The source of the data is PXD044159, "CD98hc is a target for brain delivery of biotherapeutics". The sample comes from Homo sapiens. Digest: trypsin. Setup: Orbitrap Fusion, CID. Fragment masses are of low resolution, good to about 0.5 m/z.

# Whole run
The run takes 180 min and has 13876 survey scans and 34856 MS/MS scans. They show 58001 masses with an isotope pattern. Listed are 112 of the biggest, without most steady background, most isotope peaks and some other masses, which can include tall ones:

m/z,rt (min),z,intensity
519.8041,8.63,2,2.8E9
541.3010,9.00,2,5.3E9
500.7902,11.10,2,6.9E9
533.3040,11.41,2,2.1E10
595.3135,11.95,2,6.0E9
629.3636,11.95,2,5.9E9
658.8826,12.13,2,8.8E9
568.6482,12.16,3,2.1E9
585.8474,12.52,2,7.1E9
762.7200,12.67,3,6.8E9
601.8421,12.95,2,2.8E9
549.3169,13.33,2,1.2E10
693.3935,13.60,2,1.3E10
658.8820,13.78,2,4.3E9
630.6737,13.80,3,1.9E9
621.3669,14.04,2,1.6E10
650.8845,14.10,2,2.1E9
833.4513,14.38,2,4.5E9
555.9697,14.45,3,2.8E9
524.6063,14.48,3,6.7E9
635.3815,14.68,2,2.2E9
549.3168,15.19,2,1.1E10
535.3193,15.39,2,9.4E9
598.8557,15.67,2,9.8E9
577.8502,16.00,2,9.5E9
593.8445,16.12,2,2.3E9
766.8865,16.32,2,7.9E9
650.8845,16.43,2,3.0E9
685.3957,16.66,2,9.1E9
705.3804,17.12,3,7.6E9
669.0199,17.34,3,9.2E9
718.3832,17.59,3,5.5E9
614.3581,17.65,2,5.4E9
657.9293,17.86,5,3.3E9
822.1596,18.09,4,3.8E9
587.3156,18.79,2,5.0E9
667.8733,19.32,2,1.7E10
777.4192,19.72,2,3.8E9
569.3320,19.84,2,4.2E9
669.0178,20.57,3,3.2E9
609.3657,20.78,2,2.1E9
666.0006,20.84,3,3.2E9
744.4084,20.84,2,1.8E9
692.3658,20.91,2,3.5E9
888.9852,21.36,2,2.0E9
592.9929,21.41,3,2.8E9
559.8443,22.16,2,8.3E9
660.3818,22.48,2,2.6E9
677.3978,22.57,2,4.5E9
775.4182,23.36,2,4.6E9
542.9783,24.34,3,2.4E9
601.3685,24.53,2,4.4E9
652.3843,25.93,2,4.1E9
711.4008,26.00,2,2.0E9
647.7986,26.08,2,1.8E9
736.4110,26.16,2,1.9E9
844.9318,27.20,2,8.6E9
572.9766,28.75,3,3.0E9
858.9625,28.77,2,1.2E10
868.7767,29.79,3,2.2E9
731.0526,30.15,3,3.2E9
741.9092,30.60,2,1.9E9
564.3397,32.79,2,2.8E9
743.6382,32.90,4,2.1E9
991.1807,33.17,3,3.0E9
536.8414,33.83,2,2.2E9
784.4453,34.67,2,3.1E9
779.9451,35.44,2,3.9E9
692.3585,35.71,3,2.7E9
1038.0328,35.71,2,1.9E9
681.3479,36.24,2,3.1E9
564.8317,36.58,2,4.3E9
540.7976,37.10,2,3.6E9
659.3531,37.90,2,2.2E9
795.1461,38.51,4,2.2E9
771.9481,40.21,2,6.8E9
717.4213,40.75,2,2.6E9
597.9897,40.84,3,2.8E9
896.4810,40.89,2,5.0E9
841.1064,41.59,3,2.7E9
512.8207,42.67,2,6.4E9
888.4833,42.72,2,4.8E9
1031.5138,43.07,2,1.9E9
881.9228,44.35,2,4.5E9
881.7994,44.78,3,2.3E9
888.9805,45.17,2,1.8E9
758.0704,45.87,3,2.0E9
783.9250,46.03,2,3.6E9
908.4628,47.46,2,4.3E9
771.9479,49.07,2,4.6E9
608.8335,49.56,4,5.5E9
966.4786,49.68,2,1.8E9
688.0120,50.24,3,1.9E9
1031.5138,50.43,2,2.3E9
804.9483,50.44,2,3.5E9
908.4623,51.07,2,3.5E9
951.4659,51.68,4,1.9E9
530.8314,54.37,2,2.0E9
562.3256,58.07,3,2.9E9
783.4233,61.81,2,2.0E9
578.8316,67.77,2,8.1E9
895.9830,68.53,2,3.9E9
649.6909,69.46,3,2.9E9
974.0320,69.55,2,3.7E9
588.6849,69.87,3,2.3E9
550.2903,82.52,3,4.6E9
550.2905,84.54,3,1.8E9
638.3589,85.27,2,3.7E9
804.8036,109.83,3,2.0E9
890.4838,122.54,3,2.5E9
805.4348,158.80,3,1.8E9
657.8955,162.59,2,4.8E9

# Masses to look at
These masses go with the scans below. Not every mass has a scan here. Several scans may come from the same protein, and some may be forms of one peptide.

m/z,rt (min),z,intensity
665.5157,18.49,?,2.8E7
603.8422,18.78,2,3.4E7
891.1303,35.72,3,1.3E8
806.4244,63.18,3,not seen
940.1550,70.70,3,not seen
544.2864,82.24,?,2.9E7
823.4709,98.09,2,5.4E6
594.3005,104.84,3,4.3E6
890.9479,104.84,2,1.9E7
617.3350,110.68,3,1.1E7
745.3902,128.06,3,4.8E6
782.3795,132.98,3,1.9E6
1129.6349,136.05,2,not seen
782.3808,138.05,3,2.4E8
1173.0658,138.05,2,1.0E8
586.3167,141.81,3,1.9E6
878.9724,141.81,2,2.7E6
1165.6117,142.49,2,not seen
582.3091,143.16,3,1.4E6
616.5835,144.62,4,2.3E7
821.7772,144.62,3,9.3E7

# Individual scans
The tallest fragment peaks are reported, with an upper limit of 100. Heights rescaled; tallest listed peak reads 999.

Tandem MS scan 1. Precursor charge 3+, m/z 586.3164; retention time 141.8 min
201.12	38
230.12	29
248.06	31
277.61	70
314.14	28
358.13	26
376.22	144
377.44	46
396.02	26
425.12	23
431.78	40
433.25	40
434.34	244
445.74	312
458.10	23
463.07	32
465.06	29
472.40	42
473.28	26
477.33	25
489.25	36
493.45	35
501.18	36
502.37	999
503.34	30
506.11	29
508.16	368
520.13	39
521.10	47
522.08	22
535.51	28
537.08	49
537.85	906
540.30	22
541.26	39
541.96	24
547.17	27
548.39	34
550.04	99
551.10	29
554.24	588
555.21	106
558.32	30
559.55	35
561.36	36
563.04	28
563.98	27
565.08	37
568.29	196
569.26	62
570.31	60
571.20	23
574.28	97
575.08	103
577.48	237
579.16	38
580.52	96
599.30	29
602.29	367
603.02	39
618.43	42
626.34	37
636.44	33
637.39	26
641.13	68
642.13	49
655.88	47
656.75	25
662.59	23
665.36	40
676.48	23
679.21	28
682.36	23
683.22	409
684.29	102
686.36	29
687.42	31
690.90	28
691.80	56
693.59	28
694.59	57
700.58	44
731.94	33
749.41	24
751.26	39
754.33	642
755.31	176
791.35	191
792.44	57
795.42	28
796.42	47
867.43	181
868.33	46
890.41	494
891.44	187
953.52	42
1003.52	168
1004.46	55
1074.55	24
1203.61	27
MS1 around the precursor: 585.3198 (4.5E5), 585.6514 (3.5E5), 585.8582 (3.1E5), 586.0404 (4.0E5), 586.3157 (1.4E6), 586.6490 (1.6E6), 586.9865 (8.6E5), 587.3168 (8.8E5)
Best match: [+229.1629]-LGFEDVIAEPVTTH 99%
Protein: Caveolin-2 (CAV2, P51636)
Identified fragments:
m/z 358.13: y3
m/z 434.34: y8(2+)
m/z 445.74: b6(2+)
m/z 502.37: b7(2+)
m/z 537.85: b8(2+)
m/z 541.26: y10(2+)
m/z 554.24: y5
m/z 555.21: y5+i
m/z 580.52: prec-H2O(3+)
m/z 602.29: b9(2+)
m/z 683.22: y6
m/z 684.29: y6+i
m/z 754.33: y7
m/z 755.31: y7+i
m/z 791.35: b5
m/z 867.43: y8
m/z 868.33: y8+i
m/z 890.41: b6
m/z 891.44: b6+i
m/z 1003.52: b7
m/z 1004.46: b7+i
m/z 1074.55: b8
m/z 1203.61: b9

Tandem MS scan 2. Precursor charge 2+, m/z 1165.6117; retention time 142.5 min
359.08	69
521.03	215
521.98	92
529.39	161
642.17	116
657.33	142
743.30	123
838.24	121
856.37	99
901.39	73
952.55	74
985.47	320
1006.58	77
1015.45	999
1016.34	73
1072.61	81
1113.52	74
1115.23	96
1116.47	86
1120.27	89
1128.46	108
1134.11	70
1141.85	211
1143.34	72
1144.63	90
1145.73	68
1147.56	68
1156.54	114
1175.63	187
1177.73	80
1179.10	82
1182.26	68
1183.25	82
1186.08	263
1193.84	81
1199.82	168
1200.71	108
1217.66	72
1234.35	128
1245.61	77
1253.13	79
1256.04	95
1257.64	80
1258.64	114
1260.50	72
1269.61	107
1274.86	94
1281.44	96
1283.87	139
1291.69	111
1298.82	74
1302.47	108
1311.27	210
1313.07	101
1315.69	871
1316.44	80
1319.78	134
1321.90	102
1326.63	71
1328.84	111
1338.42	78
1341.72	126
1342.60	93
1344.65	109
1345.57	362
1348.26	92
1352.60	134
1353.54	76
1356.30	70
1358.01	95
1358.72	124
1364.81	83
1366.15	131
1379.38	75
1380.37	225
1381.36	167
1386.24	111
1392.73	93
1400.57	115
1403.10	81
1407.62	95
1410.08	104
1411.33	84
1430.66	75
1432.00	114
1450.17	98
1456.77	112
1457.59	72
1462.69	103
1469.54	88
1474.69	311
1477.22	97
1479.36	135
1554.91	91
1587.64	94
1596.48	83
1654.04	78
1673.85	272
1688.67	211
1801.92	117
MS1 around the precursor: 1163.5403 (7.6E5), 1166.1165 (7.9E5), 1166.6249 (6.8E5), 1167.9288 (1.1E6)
Best match: [+229.1629]-EGIITIESQDGGPFPQLGSR 99%
Protein: Integrin beta-4 (ITGB4, P16144)
Identified fragments:
m/z 359.08: b1
m/z 529.39: b3
m/z 657.33: y6
m/z 743.30: b5
m/z 856.37: b6
m/z 985.47: b7
m/z 1015.45: y10
m/z 1016.34: y10+i
m/z 1072.61: b8
m/z 1113.52: y11-NH3
m/z 1156.54: prec-H2O(2+)
m/z 1258.64: y12
m/z 1315.69: b10
m/z 1344.65: a11
m/z 1345.57: y13
m/z 1474.69: y14
m/z 1587.64: y15
m/z 1673.85: b14
m/z 1688.67: y16
m/z 1801.92: y17

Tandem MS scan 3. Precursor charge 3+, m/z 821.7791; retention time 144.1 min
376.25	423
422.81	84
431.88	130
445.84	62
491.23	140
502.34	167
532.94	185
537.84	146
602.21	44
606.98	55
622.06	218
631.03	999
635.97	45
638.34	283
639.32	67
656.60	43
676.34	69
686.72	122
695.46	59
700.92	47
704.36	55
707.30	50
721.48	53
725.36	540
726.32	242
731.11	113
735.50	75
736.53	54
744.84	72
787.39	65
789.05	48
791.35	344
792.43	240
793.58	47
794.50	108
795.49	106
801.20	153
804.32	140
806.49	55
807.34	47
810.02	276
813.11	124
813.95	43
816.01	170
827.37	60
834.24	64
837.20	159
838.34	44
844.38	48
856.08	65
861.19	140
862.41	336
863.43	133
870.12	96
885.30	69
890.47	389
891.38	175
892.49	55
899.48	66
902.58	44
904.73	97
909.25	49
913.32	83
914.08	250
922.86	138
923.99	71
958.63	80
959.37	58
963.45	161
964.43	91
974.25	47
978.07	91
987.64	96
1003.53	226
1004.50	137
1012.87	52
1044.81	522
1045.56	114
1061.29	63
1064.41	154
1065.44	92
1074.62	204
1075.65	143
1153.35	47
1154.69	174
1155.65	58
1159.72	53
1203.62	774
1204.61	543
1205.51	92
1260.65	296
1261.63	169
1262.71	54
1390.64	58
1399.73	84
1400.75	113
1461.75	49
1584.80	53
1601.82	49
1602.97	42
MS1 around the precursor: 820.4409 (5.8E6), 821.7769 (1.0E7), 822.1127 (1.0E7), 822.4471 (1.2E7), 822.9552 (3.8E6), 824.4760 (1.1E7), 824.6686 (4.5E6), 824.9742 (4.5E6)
Against scan 1, this peptide measures about 706.39 Da heavier. Shared peaks include that scan's b5, b6, b7, b8, b9 and b9(2+). Shifted by that mass, divided by the ion's charge: that scan's y3 to 1064.41 (y7 here), y5 to 1260.65 (y9 here), y8(2+) to 787.39 (y12(2+) here).
Best match: [+229.1629]-LGFEDVIAEPVTTHSFDK[+229.1629] 99%
Protein: Caveolin-2 (CAV2, P51636)
Identified fragments:
m/z 376.25: y1
m/z 431.88: y5(2+)
m/z 491.23: y2
m/z 532.94: y7(2+)
m/z 602.21: b9(2+)
m/z 631.03: y9(2+)
m/z 638.34: y3
m/z 639.32: y3+i
m/z 676.34: b4
m/z 695.46: y10(2+)
m/z 725.36: y4
m/z 726.32: y4+i
m/z 731.11: y11(2+)
m/z 787.39: y12(2+)
m/z 791.35: b5
m/z 816.01: prec-H2O(3+)
m/z 837.20: y13(2+)
m/z 844.38: y5-H2O
m/z 862.41: y5
m/z 863.43: y5+i
m/z 870.12: b14(2+)
m/z 890.47: b6
m/z 891.38: b6+i
m/z 913.32: b15(2+)
m/z 963.45: y6
m/z 964.43: y6+i
m/z 978.07: b16-H2O(2+)
m/z 1003.53: b7
m/z 1004.50: b7+i
m/z 1044.81: b17(2+)
m/z 1064.41: y7
m/z 1065.44: y7+i
m/z 1074.62: b8
m/z 1075.65: b8+i
m/z 1203.62: b9
m/z 1204.61: b9+i
m/z 1260.65: y9
m/z 1261.63: y9+i
m/z 1399.73: b11
m/z 1601.82: b13
m/z 1602.97: b13+i

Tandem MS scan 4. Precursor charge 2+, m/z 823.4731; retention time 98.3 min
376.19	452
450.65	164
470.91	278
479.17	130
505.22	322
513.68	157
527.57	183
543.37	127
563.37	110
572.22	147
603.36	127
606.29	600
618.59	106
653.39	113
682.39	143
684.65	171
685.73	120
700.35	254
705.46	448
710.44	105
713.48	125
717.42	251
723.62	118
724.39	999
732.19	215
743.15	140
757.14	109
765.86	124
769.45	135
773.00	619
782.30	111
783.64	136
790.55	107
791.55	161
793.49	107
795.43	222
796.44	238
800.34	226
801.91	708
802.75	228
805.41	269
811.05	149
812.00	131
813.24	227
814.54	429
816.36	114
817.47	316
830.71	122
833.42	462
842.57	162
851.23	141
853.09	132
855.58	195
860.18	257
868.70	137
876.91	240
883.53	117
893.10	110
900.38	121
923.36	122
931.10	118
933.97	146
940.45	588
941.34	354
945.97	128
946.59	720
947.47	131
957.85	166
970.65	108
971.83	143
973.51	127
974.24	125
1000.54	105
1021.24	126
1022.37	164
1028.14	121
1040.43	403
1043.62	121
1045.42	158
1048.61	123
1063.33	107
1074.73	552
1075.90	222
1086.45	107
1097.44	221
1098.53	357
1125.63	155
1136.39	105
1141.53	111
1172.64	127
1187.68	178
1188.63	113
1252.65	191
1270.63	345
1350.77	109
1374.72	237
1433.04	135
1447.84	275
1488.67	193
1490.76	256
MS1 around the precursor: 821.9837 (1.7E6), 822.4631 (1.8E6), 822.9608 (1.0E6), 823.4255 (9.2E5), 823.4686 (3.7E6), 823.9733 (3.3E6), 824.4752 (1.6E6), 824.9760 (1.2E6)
Best match: TPPYLQLQVTEK[+229.1629] 99%
Protein: Laminin subunit alpha-5 (LAMA5, O15230)
Identified fragments:
m/z 376.19: y1
m/z 505.22: y2
m/z 572.22: b5
m/z 606.29: y3
m/z 682.39: b6-H2O
m/z 700.35: b6
m/z 705.46: y4
m/z 724.39: y10(2+)
m/z 773.00: y11(2+)
m/z 795.43: b7-H2O
m/z 814.54: prec-H2O(2+)
m/z 833.42: y5
m/z 946.59: y6
m/z 947.47: y6+i
m/z 1040.43: b9
m/z 1074.73: y7
m/z 1075.90: y7+i
m/z 1141.53: b10
m/z 1187.68: y8
m/z 1188.63: y8+i
m/z 1252.65: b11-H2O
m/z 1270.63: b11
m/z 1350.77: y9
m/z 1447.84: y10

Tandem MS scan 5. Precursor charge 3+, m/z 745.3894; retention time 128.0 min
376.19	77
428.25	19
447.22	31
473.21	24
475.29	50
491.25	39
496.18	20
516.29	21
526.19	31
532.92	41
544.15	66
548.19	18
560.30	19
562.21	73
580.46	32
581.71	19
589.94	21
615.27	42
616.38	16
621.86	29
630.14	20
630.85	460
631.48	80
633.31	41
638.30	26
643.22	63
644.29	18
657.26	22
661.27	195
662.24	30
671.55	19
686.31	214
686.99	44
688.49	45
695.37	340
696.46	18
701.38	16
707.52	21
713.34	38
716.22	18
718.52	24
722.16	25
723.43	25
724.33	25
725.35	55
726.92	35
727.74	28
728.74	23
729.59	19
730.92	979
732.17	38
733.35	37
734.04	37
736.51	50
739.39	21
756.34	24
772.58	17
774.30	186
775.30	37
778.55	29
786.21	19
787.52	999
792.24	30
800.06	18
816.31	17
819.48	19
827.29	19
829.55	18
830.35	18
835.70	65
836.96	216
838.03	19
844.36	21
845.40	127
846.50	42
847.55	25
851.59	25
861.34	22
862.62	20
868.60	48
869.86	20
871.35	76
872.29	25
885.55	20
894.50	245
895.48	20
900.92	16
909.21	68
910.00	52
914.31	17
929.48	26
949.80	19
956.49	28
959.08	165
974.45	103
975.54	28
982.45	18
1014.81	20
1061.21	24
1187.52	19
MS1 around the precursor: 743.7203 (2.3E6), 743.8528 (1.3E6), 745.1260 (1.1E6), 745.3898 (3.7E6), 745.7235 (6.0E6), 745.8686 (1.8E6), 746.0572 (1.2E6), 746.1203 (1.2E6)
Compared with scan 3, this peptide measures about 229.17 Da lighter. The peaks in common include scan 3's y2, y3, y4, y9(2+), y10(2+), y11(2+), y12(2+) and y13(2+). Moved by the same mass: scan 3's b4 to 447.22, b5 to 562.21, b6 to 661.27, b7 to 774.30, b8 to 845.40.
Best match: LGFEDVIAEPVTTHSFDK[+229.1629] 99%
Protein: Caveolin-2 (CAV2, P51636)
Identified fragments:
m/z 376.19: y1
m/z 447.22: b4
m/z 491.25: y2
m/z 544.15: b5-H2O
m/z 562.21: b5
m/z 630.85: y9(2+)
m/z 638.30: y3
m/z 643.22: b6-H2O
m/z 644.29: b6-H2O+i
m/z 661.27: b6
m/z 662.24: b6+i
m/z 686.31: y10-H2O(2+)
m/z 695.37: y10(2+)
m/z 725.35: y4
m/z 730.92: y11(2+)
m/z 756.34: b7-H2O
m/z 774.30: b7
m/z 775.30: b7+i
m/z 787.52: y12(2+)
m/z 836.96: y13(2+)
m/z 844.36: y5-H2O
m/z 845.40: b8
m/z 846.50: b8+i
m/z 894.50: y14(2+)
m/z 959.08: y15(2+)
m/z 974.45: b9
m/z 975.54: b9+i

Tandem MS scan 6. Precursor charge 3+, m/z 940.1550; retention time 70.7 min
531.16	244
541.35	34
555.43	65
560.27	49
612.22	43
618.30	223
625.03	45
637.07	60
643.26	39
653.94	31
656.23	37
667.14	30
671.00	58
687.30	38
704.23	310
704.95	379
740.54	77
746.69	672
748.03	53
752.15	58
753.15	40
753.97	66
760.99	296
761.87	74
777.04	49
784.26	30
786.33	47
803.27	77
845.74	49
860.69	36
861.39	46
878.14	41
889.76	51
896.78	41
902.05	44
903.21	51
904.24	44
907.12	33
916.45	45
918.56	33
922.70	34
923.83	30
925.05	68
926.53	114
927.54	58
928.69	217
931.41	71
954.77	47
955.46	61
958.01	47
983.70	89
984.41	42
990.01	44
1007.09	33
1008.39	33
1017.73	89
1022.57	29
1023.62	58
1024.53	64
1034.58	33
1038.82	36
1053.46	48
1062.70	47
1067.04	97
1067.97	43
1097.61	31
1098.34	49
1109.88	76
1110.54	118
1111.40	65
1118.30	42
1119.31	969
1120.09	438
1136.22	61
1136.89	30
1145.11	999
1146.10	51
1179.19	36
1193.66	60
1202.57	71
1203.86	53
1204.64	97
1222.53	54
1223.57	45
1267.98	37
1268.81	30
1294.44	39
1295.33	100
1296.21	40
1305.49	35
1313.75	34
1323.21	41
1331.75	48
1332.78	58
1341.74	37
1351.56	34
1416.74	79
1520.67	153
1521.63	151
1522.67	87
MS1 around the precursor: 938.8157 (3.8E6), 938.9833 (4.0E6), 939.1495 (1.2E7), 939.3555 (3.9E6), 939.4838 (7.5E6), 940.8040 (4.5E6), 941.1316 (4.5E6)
Best match: not identified

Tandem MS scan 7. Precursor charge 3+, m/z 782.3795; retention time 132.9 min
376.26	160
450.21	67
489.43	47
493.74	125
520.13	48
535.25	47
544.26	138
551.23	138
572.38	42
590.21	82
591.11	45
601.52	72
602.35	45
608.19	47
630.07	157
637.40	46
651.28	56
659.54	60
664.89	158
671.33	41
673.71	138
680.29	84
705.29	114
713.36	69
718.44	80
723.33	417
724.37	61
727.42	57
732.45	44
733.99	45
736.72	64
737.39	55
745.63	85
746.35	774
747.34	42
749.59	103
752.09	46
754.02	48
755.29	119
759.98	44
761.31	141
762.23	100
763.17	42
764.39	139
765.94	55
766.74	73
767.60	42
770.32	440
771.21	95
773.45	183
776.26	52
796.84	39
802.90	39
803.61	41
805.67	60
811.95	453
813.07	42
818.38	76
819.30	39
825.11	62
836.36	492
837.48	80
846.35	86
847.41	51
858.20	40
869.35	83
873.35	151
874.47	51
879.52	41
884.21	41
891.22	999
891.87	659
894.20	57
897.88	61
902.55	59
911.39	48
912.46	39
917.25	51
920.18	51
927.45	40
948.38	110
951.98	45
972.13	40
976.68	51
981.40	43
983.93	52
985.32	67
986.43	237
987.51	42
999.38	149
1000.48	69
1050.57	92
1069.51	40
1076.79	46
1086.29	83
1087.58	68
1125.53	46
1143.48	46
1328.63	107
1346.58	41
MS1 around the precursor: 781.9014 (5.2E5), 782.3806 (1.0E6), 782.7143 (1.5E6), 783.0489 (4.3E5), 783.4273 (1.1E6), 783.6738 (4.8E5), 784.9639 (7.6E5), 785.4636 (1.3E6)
Best match: [+229.1629]-STGDPWLTDGSYLDGTGFAR 99%
Protein: Laminin subunit alpha-5 (LAMA5, O15230)
Identified fragments:
m/z 450.21: y4
m/z 493.74: b7(2+)
m/z 544.26: y10(2+) or b8(2+)
m/z 551.23: y5
m/z 590.21: b4
m/z 608.19: y6
m/z 630.07: y12(2+) or b10(2+)
m/z 664.89: b11-H2O(2+)
m/z 673.71: b11(2+)
m/z 680.29: y13(2+)
m/z 705.29: y7-H2O
m/z 723.33: y7
m/z 724.37: y7+i
m/z 746.35: b12-H2O(2+)
m/z 755.29: b12(2+)
m/z 811.95: b13(2+)
m/z 818.38: y8-H2O
m/z 836.36: y8
m/z 837.48: y8+i
m/z 869.35: b14(2+) or y16-H2O(2+)
m/z 873.35: b6
m/z 874.47: b6+i
m/z 897.88: b15(2+)
m/z 948.38: b16(2+)
m/z 981.40: y9-H2O
m/z 986.43: b7
m/z 987.51: b7+i
m/z 999.38: y9
m/z 1000.48: y9+i
m/z 1050.57: b18(2+)
m/z 1086.29: b19(2+) or y10
m/z 1087.58: b8
m/z 1143.48: y11
m/z 1346.58: b11

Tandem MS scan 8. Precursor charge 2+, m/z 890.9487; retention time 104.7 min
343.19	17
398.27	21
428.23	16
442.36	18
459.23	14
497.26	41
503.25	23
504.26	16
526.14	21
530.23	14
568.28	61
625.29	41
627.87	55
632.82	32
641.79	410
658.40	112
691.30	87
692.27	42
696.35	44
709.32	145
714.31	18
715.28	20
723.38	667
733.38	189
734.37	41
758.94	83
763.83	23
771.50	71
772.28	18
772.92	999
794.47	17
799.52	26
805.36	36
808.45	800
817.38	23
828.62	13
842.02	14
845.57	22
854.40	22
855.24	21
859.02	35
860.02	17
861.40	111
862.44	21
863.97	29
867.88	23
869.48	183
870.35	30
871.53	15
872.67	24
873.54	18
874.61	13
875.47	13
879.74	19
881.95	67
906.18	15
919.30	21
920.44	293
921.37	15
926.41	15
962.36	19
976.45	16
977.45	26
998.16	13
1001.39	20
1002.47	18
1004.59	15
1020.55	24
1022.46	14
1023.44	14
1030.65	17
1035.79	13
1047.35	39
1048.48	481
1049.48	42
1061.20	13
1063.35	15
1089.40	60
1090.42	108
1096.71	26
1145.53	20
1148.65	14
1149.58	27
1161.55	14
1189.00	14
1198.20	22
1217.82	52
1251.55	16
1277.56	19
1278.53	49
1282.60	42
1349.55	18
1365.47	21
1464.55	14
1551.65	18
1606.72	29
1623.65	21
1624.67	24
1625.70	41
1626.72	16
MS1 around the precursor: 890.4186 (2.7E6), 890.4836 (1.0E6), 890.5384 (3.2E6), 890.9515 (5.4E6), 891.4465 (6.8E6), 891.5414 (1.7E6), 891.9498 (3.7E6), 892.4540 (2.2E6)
Best match: [+229.1629]-TQAGFADGAPHYVAF 99%
Protein: Laminin subunit alpha-5 (LAMA5, O15230)
Identified fragments:
m/z 641.79: b11(2+)
m/z 723.38: b12(2+)
m/z 733.38: y6
m/z 734.37: b5
m/z 772.92: b13(2+)
m/z 805.36: b6
m/z 808.45: b14(2+)
m/z 861.40: y8
m/z 862.44: y8+i
m/z 881.95: prec-H2O(2+)
m/z 920.44: b7
m/z 921.37: b7+i
m/z 977.45: b8
m/z 1020.55: a9
m/z 1048.48: b9
m/z 1049.48: b9+i
m/z 1145.53: b10
m/z 1282.60: b11

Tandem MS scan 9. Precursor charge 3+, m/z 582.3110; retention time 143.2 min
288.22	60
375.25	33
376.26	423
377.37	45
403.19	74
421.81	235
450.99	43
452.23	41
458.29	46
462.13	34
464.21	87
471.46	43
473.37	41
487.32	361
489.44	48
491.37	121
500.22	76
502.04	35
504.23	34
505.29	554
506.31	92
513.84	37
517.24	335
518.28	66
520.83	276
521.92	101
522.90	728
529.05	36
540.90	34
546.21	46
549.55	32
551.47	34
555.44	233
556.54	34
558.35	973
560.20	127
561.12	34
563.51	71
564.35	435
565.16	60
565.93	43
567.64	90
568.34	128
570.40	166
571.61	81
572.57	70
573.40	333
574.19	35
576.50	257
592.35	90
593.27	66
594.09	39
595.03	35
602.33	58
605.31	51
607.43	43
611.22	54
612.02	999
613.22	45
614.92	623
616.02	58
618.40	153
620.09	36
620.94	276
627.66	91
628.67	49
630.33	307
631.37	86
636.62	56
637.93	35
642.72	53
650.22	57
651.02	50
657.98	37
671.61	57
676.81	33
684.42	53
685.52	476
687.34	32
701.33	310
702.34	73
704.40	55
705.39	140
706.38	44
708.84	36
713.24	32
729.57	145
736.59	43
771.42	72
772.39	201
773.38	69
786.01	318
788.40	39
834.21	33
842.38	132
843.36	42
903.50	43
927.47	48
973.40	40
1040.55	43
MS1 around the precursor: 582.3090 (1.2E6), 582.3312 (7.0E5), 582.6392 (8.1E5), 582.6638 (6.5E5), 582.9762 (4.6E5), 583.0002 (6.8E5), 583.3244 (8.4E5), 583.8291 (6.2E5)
Best match: [+229.1629]-SPELDAMAALNDIR 99%
Protein: N-chimaerin (CHN1, P15882)
Identified fragments:
m/z 288.22: y2
m/z 403.19: y3
m/z 421.81: b6(2+)
m/z 487.32: b7(2+)
m/z 500.22: y4-NH3
m/z 517.24: y4
m/z 518.28: y4+i
m/z 522.90: b8(2+)
m/z 558.35: b9(2+)
m/z 576.50: prec-H2O(3+)
m/z 614.92: b10(2+)
m/z 630.33: y5
m/z 631.37: y5+i
m/z 701.33: y6
m/z 702.34: y6+i
m/z 729.57: b12(2+)
m/z 771.42: b5
m/z 772.39: y7
m/z 773.38: y7+i
m/z 786.01: b13(2+)
m/z 842.38: b6
m/z 843.36: b6+i
m/z 903.50: y8
m/z 973.40: b7

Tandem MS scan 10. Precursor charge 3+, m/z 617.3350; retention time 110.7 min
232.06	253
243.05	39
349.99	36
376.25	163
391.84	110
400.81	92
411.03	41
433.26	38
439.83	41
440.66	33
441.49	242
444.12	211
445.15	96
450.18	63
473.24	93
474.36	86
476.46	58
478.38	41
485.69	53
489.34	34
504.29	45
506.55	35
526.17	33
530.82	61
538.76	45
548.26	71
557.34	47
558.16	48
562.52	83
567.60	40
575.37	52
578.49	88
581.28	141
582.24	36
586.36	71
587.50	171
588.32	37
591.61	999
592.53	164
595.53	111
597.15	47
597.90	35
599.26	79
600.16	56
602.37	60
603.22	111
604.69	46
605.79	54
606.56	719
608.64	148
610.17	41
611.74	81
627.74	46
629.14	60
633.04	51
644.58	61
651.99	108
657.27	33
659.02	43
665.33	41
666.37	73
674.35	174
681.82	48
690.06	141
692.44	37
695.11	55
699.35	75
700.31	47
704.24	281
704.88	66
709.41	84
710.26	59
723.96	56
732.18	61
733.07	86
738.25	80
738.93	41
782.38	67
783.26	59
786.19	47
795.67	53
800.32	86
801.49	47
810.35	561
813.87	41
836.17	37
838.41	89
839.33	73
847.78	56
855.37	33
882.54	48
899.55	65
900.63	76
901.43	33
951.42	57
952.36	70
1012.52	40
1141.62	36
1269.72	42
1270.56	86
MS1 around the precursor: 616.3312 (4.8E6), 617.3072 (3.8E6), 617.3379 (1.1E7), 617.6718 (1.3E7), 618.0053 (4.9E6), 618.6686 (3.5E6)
Best match: [+229.1629]-AGDIITVLEQHPDGR 99%
Protein: Caskin-1 (CASKIN1, Q8WXD9)
Identified fragments:
m/z 232.06: y2
m/z 400.81: b6(2+)
m/z 441.49: b7-H2O(2+)
m/z 444.12: y4
m/z 473.24: b3
m/z 562.52: b9-H2O(2+)
m/z 581.28: y5
m/z 582.24: y5+i
m/z 586.36: b4
m/z 699.35: b5
m/z 704.24: b11(2+)
m/z 709.41: y6
m/z 782.38: b6-H2O
m/z 800.32: b6
m/z 801.49: b6+i
m/z 810.35: b13(2+)
m/z 838.41: y7 or b14(2+)
m/z 899.55: b7
m/z 951.42: y8
m/z 1012.52: b8
m/z 1141.62: b9
m/z 1269.72: b10

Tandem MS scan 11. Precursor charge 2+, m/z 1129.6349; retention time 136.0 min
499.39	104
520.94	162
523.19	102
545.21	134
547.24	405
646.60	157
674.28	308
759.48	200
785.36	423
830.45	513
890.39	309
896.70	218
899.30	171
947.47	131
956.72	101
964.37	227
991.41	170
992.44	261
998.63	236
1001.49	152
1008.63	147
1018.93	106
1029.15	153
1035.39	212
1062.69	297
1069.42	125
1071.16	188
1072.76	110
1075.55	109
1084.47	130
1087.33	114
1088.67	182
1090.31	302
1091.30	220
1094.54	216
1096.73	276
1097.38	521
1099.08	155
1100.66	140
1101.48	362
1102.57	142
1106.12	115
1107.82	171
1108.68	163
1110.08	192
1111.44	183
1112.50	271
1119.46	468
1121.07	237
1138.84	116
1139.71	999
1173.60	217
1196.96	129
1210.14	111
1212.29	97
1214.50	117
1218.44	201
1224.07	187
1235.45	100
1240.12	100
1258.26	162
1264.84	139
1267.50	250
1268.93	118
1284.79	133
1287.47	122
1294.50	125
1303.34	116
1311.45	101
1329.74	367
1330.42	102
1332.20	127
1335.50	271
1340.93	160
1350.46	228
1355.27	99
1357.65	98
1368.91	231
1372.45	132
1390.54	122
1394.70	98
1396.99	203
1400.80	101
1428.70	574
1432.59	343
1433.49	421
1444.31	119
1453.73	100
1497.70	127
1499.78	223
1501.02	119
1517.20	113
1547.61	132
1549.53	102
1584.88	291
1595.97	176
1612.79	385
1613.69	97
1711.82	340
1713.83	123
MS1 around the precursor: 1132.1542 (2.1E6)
Best match: [+229.1629]-VSEESETQPLVALVGNK[+229.1629] 99%
Protein: Ras-related protein Rab-28 (RAB28, P51157)
Identified fragments:
m/z 545.21: b3
m/z 547.24: y3
m/z 674.28: b4
m/z 759.48: y5
m/z 830.45: y6
m/z 890.39: b6
m/z 991.41: b7
m/z 1101.48: b8-H2O
m/z 1102.57: b8-H2O+i
m/z 1119.46: b8
m/z 1139.71: y9
m/z 1329.74: b10
m/z 1368.91: y11
m/z 1428.70: b11
m/z 1497.70: y12
m/z 1499.78: b12
m/z 1584.88: y13
m/z 1612.79: b13
m/z 1613.69: b13+i
m/z 1711.82: b14
m/z 1713.83: y14

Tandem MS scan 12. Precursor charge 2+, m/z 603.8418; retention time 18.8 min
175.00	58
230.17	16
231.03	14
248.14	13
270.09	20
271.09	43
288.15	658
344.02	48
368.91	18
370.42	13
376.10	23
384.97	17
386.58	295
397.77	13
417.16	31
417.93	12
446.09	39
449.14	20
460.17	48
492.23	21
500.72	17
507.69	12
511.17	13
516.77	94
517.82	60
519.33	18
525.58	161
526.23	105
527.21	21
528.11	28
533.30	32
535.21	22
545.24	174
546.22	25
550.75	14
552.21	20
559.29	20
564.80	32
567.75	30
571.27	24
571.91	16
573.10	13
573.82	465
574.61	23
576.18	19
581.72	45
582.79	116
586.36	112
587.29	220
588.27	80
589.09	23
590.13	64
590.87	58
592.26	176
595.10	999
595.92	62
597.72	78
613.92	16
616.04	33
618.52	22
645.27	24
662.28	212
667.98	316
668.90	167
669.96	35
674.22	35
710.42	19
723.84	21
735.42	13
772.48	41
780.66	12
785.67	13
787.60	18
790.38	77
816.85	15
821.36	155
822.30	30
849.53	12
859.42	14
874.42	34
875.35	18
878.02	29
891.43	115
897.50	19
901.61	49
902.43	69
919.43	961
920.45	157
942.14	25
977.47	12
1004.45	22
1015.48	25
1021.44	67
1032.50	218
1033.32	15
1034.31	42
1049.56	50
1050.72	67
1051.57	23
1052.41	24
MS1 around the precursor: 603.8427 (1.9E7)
Best match: [+229.1629]-RFEQELR 98%
Protein: Laminin subunit alpha-5 (LAMA5, O15230)
Identified fragments:
m/z 175.00: y1
m/z 271.09: y2-NH3
m/z 288.15: y2
m/z 417.16: y3
m/z 516.77: b6(2+)
m/z 533.30: b2
m/z 545.24: y4
m/z 546.22: y4+i
m/z 595.10: prec-H2O(2+)
m/z 645.27: b3-NH3
m/z 662.28: b3
m/z 674.22: y5
m/z 790.38: b4
m/z 821.36: y6
m/z 822.30: y6+i
m/z 891.43: a5
m/z 902.43: b5-NH3
m/z 919.43: b5
m/z 920.45: b5+i
m/z 1015.48: b6-NH3
m/z 1032.50: b6
m/z 1033.32: b6+i

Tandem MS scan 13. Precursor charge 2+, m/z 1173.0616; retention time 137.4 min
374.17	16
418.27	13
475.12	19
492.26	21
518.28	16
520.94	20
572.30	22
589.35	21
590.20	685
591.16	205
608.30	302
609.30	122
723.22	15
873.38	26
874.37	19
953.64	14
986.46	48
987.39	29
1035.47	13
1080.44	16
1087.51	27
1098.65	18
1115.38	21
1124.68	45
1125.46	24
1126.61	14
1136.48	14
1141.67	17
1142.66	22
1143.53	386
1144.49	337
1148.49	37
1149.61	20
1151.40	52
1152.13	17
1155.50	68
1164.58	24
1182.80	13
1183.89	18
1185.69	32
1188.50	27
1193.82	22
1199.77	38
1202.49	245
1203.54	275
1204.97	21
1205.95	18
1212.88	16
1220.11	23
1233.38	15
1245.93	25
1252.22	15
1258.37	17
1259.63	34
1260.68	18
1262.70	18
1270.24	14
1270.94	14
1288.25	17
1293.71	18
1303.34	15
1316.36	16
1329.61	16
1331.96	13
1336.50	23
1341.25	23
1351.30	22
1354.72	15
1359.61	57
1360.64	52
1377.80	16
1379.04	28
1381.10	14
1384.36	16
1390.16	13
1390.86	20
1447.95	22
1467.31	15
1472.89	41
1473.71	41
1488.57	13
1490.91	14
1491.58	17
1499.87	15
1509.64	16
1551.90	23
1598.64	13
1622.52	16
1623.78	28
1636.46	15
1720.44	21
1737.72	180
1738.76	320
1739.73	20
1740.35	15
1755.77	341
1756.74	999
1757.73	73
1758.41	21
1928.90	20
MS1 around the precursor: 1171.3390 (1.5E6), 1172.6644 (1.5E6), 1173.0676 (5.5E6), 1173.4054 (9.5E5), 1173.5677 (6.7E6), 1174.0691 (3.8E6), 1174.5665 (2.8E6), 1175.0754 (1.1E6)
The same neutral mass as scan 7, in a different charge state, but 5 min later. Recurring here: that scan's b4, b6, b7, b8, y6 and y11.
Best match: [+229.1629]-STGDPWLTDGSYLDGTGFAR 99%
Protein: Laminin subunit alpha-5 (LAMA5, O15230)
Identified fragments:
m/z 572.30: b4-H2O
m/z 590.20: b4
m/z 591.16: b4+i
m/z 608.30: y6
m/z 609.30: y6+i
m/z 873.38: b6
m/z 874.37: b6+i
m/z 986.46: b7
m/z 987.39: b7+i
m/z 1087.51: b8
m/z 1143.53: y11
m/z 1144.49: y11+i
m/z 1202.49: b9
m/z 1259.63: b10
m/z 1260.68: b10+i
m/z 1359.61: y13
m/z 1360.64: y13+i
m/z 1737.72: b14
m/z 1738.76: y16-NH3
m/z 1739.73: y16-NH3+i
m/z 1755.77: y16

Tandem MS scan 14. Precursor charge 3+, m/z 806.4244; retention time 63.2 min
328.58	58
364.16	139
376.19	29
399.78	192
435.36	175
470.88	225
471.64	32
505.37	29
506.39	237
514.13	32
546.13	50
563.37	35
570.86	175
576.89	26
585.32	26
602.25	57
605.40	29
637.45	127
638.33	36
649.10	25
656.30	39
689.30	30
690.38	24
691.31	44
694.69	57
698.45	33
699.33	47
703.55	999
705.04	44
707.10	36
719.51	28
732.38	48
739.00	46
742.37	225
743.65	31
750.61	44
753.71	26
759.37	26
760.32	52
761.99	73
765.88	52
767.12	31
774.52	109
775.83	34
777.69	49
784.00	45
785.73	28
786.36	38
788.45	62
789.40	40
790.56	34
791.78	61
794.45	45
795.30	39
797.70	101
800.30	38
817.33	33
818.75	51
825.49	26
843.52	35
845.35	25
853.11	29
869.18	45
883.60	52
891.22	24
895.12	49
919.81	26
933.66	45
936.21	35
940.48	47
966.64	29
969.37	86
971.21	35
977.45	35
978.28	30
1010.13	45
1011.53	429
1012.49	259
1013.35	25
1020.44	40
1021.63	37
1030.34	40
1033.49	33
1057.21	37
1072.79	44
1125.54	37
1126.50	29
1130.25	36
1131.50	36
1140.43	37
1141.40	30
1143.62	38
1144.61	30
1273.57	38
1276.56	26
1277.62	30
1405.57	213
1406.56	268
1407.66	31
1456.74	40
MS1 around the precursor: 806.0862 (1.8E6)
Best match: [+229.1629]-AAAAAAAAAAAPPAPPEGASPGDSAR as its M+1 isotope 99%
Protein: Caskin-1 (CASKIN1, Q8WXD9)
Identified fragments:
m/z 364.16: b7(2+)
m/z 399.78: b8(2+)
m/z 435.36: b9(2+)
m/z 470.88: b10(2+)
m/z 506.39: b11(2+)
m/z 570.86: y12(2+)
m/z 602.25: y6
m/z 656.30: b6
m/z 689.30: y7
m/z 703.55: y15(2+)
m/z 742.37: y8-H2O
m/z 760.32: y8
m/z 774.52: y17(2+)
m/z 817.33: y9
m/z 940.48: b10
m/z 1011.53: b11
m/z 1012.49: b11+i
m/z 1140.43: y12
m/z 1141.40: y12+i
m/z 1276.56: b14
m/z 1405.57: y15

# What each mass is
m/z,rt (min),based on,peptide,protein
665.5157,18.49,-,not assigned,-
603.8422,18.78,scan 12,[+229.1629]-RFEQELR,LAMA5
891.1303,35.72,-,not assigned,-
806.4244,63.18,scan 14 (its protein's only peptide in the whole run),[+229.1629]-AAAAAAAAAAAPPAPPEGASPGDSAR as its M+1 isotope,CASKIN1 (rests on one peptide)
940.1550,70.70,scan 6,not assigned,-
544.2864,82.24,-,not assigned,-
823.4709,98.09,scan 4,TPPYLQLQVTEK[+229.1629],LAMA5
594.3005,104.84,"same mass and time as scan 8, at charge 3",[+229.1629]-TQAGFADGAPHYVAF,LAMA5
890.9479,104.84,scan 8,[+229.1629]-TQAGFADGAPHYVAF,LAMA5
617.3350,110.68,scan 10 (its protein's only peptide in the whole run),[+229.1629]-AGDIITVLEQHPDGR,CASKIN1 (rests on one peptide)
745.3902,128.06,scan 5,LGFEDVIAEPVTTHSFDK[+229.1629],CAV2
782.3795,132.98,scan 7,[+229.1629]-STGDPWLTDGSYLDGTGFAR,LAMA5
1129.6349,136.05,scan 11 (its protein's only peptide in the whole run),[+229.1629]-VSEESETQPLVALVGNK[+229.1629],RAB28 (rests on one peptide)
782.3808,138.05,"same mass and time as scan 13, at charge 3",[+229.1629]-STGDPWLTDGSYLDGTGFAR,LAMA5
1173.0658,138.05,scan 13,[+229.1629]-STGDPWLTDGSYLDGTGFAR,LAMA5
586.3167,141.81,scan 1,[+229.1629]-LGFEDVIAEPVTTH,CAV2
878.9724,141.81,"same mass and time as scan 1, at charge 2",[+229.1629]-LGFEDVIAEPVTTH,CAV2
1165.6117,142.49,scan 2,[+229.1629]-EGIITIESQDGGPFPQLGSR,ITGB4
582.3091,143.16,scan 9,[+229.1629]-SPELDAMAALNDIR,CHN1
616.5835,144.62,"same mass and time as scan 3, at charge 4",[+229.1629]-LGFEDVIAEPVTTHSFDK[+229.1629],CAV2
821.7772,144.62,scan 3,[+229.1629]-LGFEDVIAEPVTTHSFDK[+229.1629],CAV2

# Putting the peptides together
- Scans 1, 3 and 5: 2 peptides of Caveolin-2 (CAV2, P51636). These scans cover residues 51-68 of its 162 residues.
- Scans 4, 7, 8, 12 and 13: 4 peptides of Laminin subunit alpha-5 (LAMA5, O15230). These scans cover residues 2934-2953, 2965-2971, 3192-3206 and 3566-3577 of its 3695 residues.
- Scans 10 and 14: 2 peptides of Caskin-1 (CASKIN1, Q8WXD9). These scans cover residues 305-319 and 1345-1370 of its 1431 residues.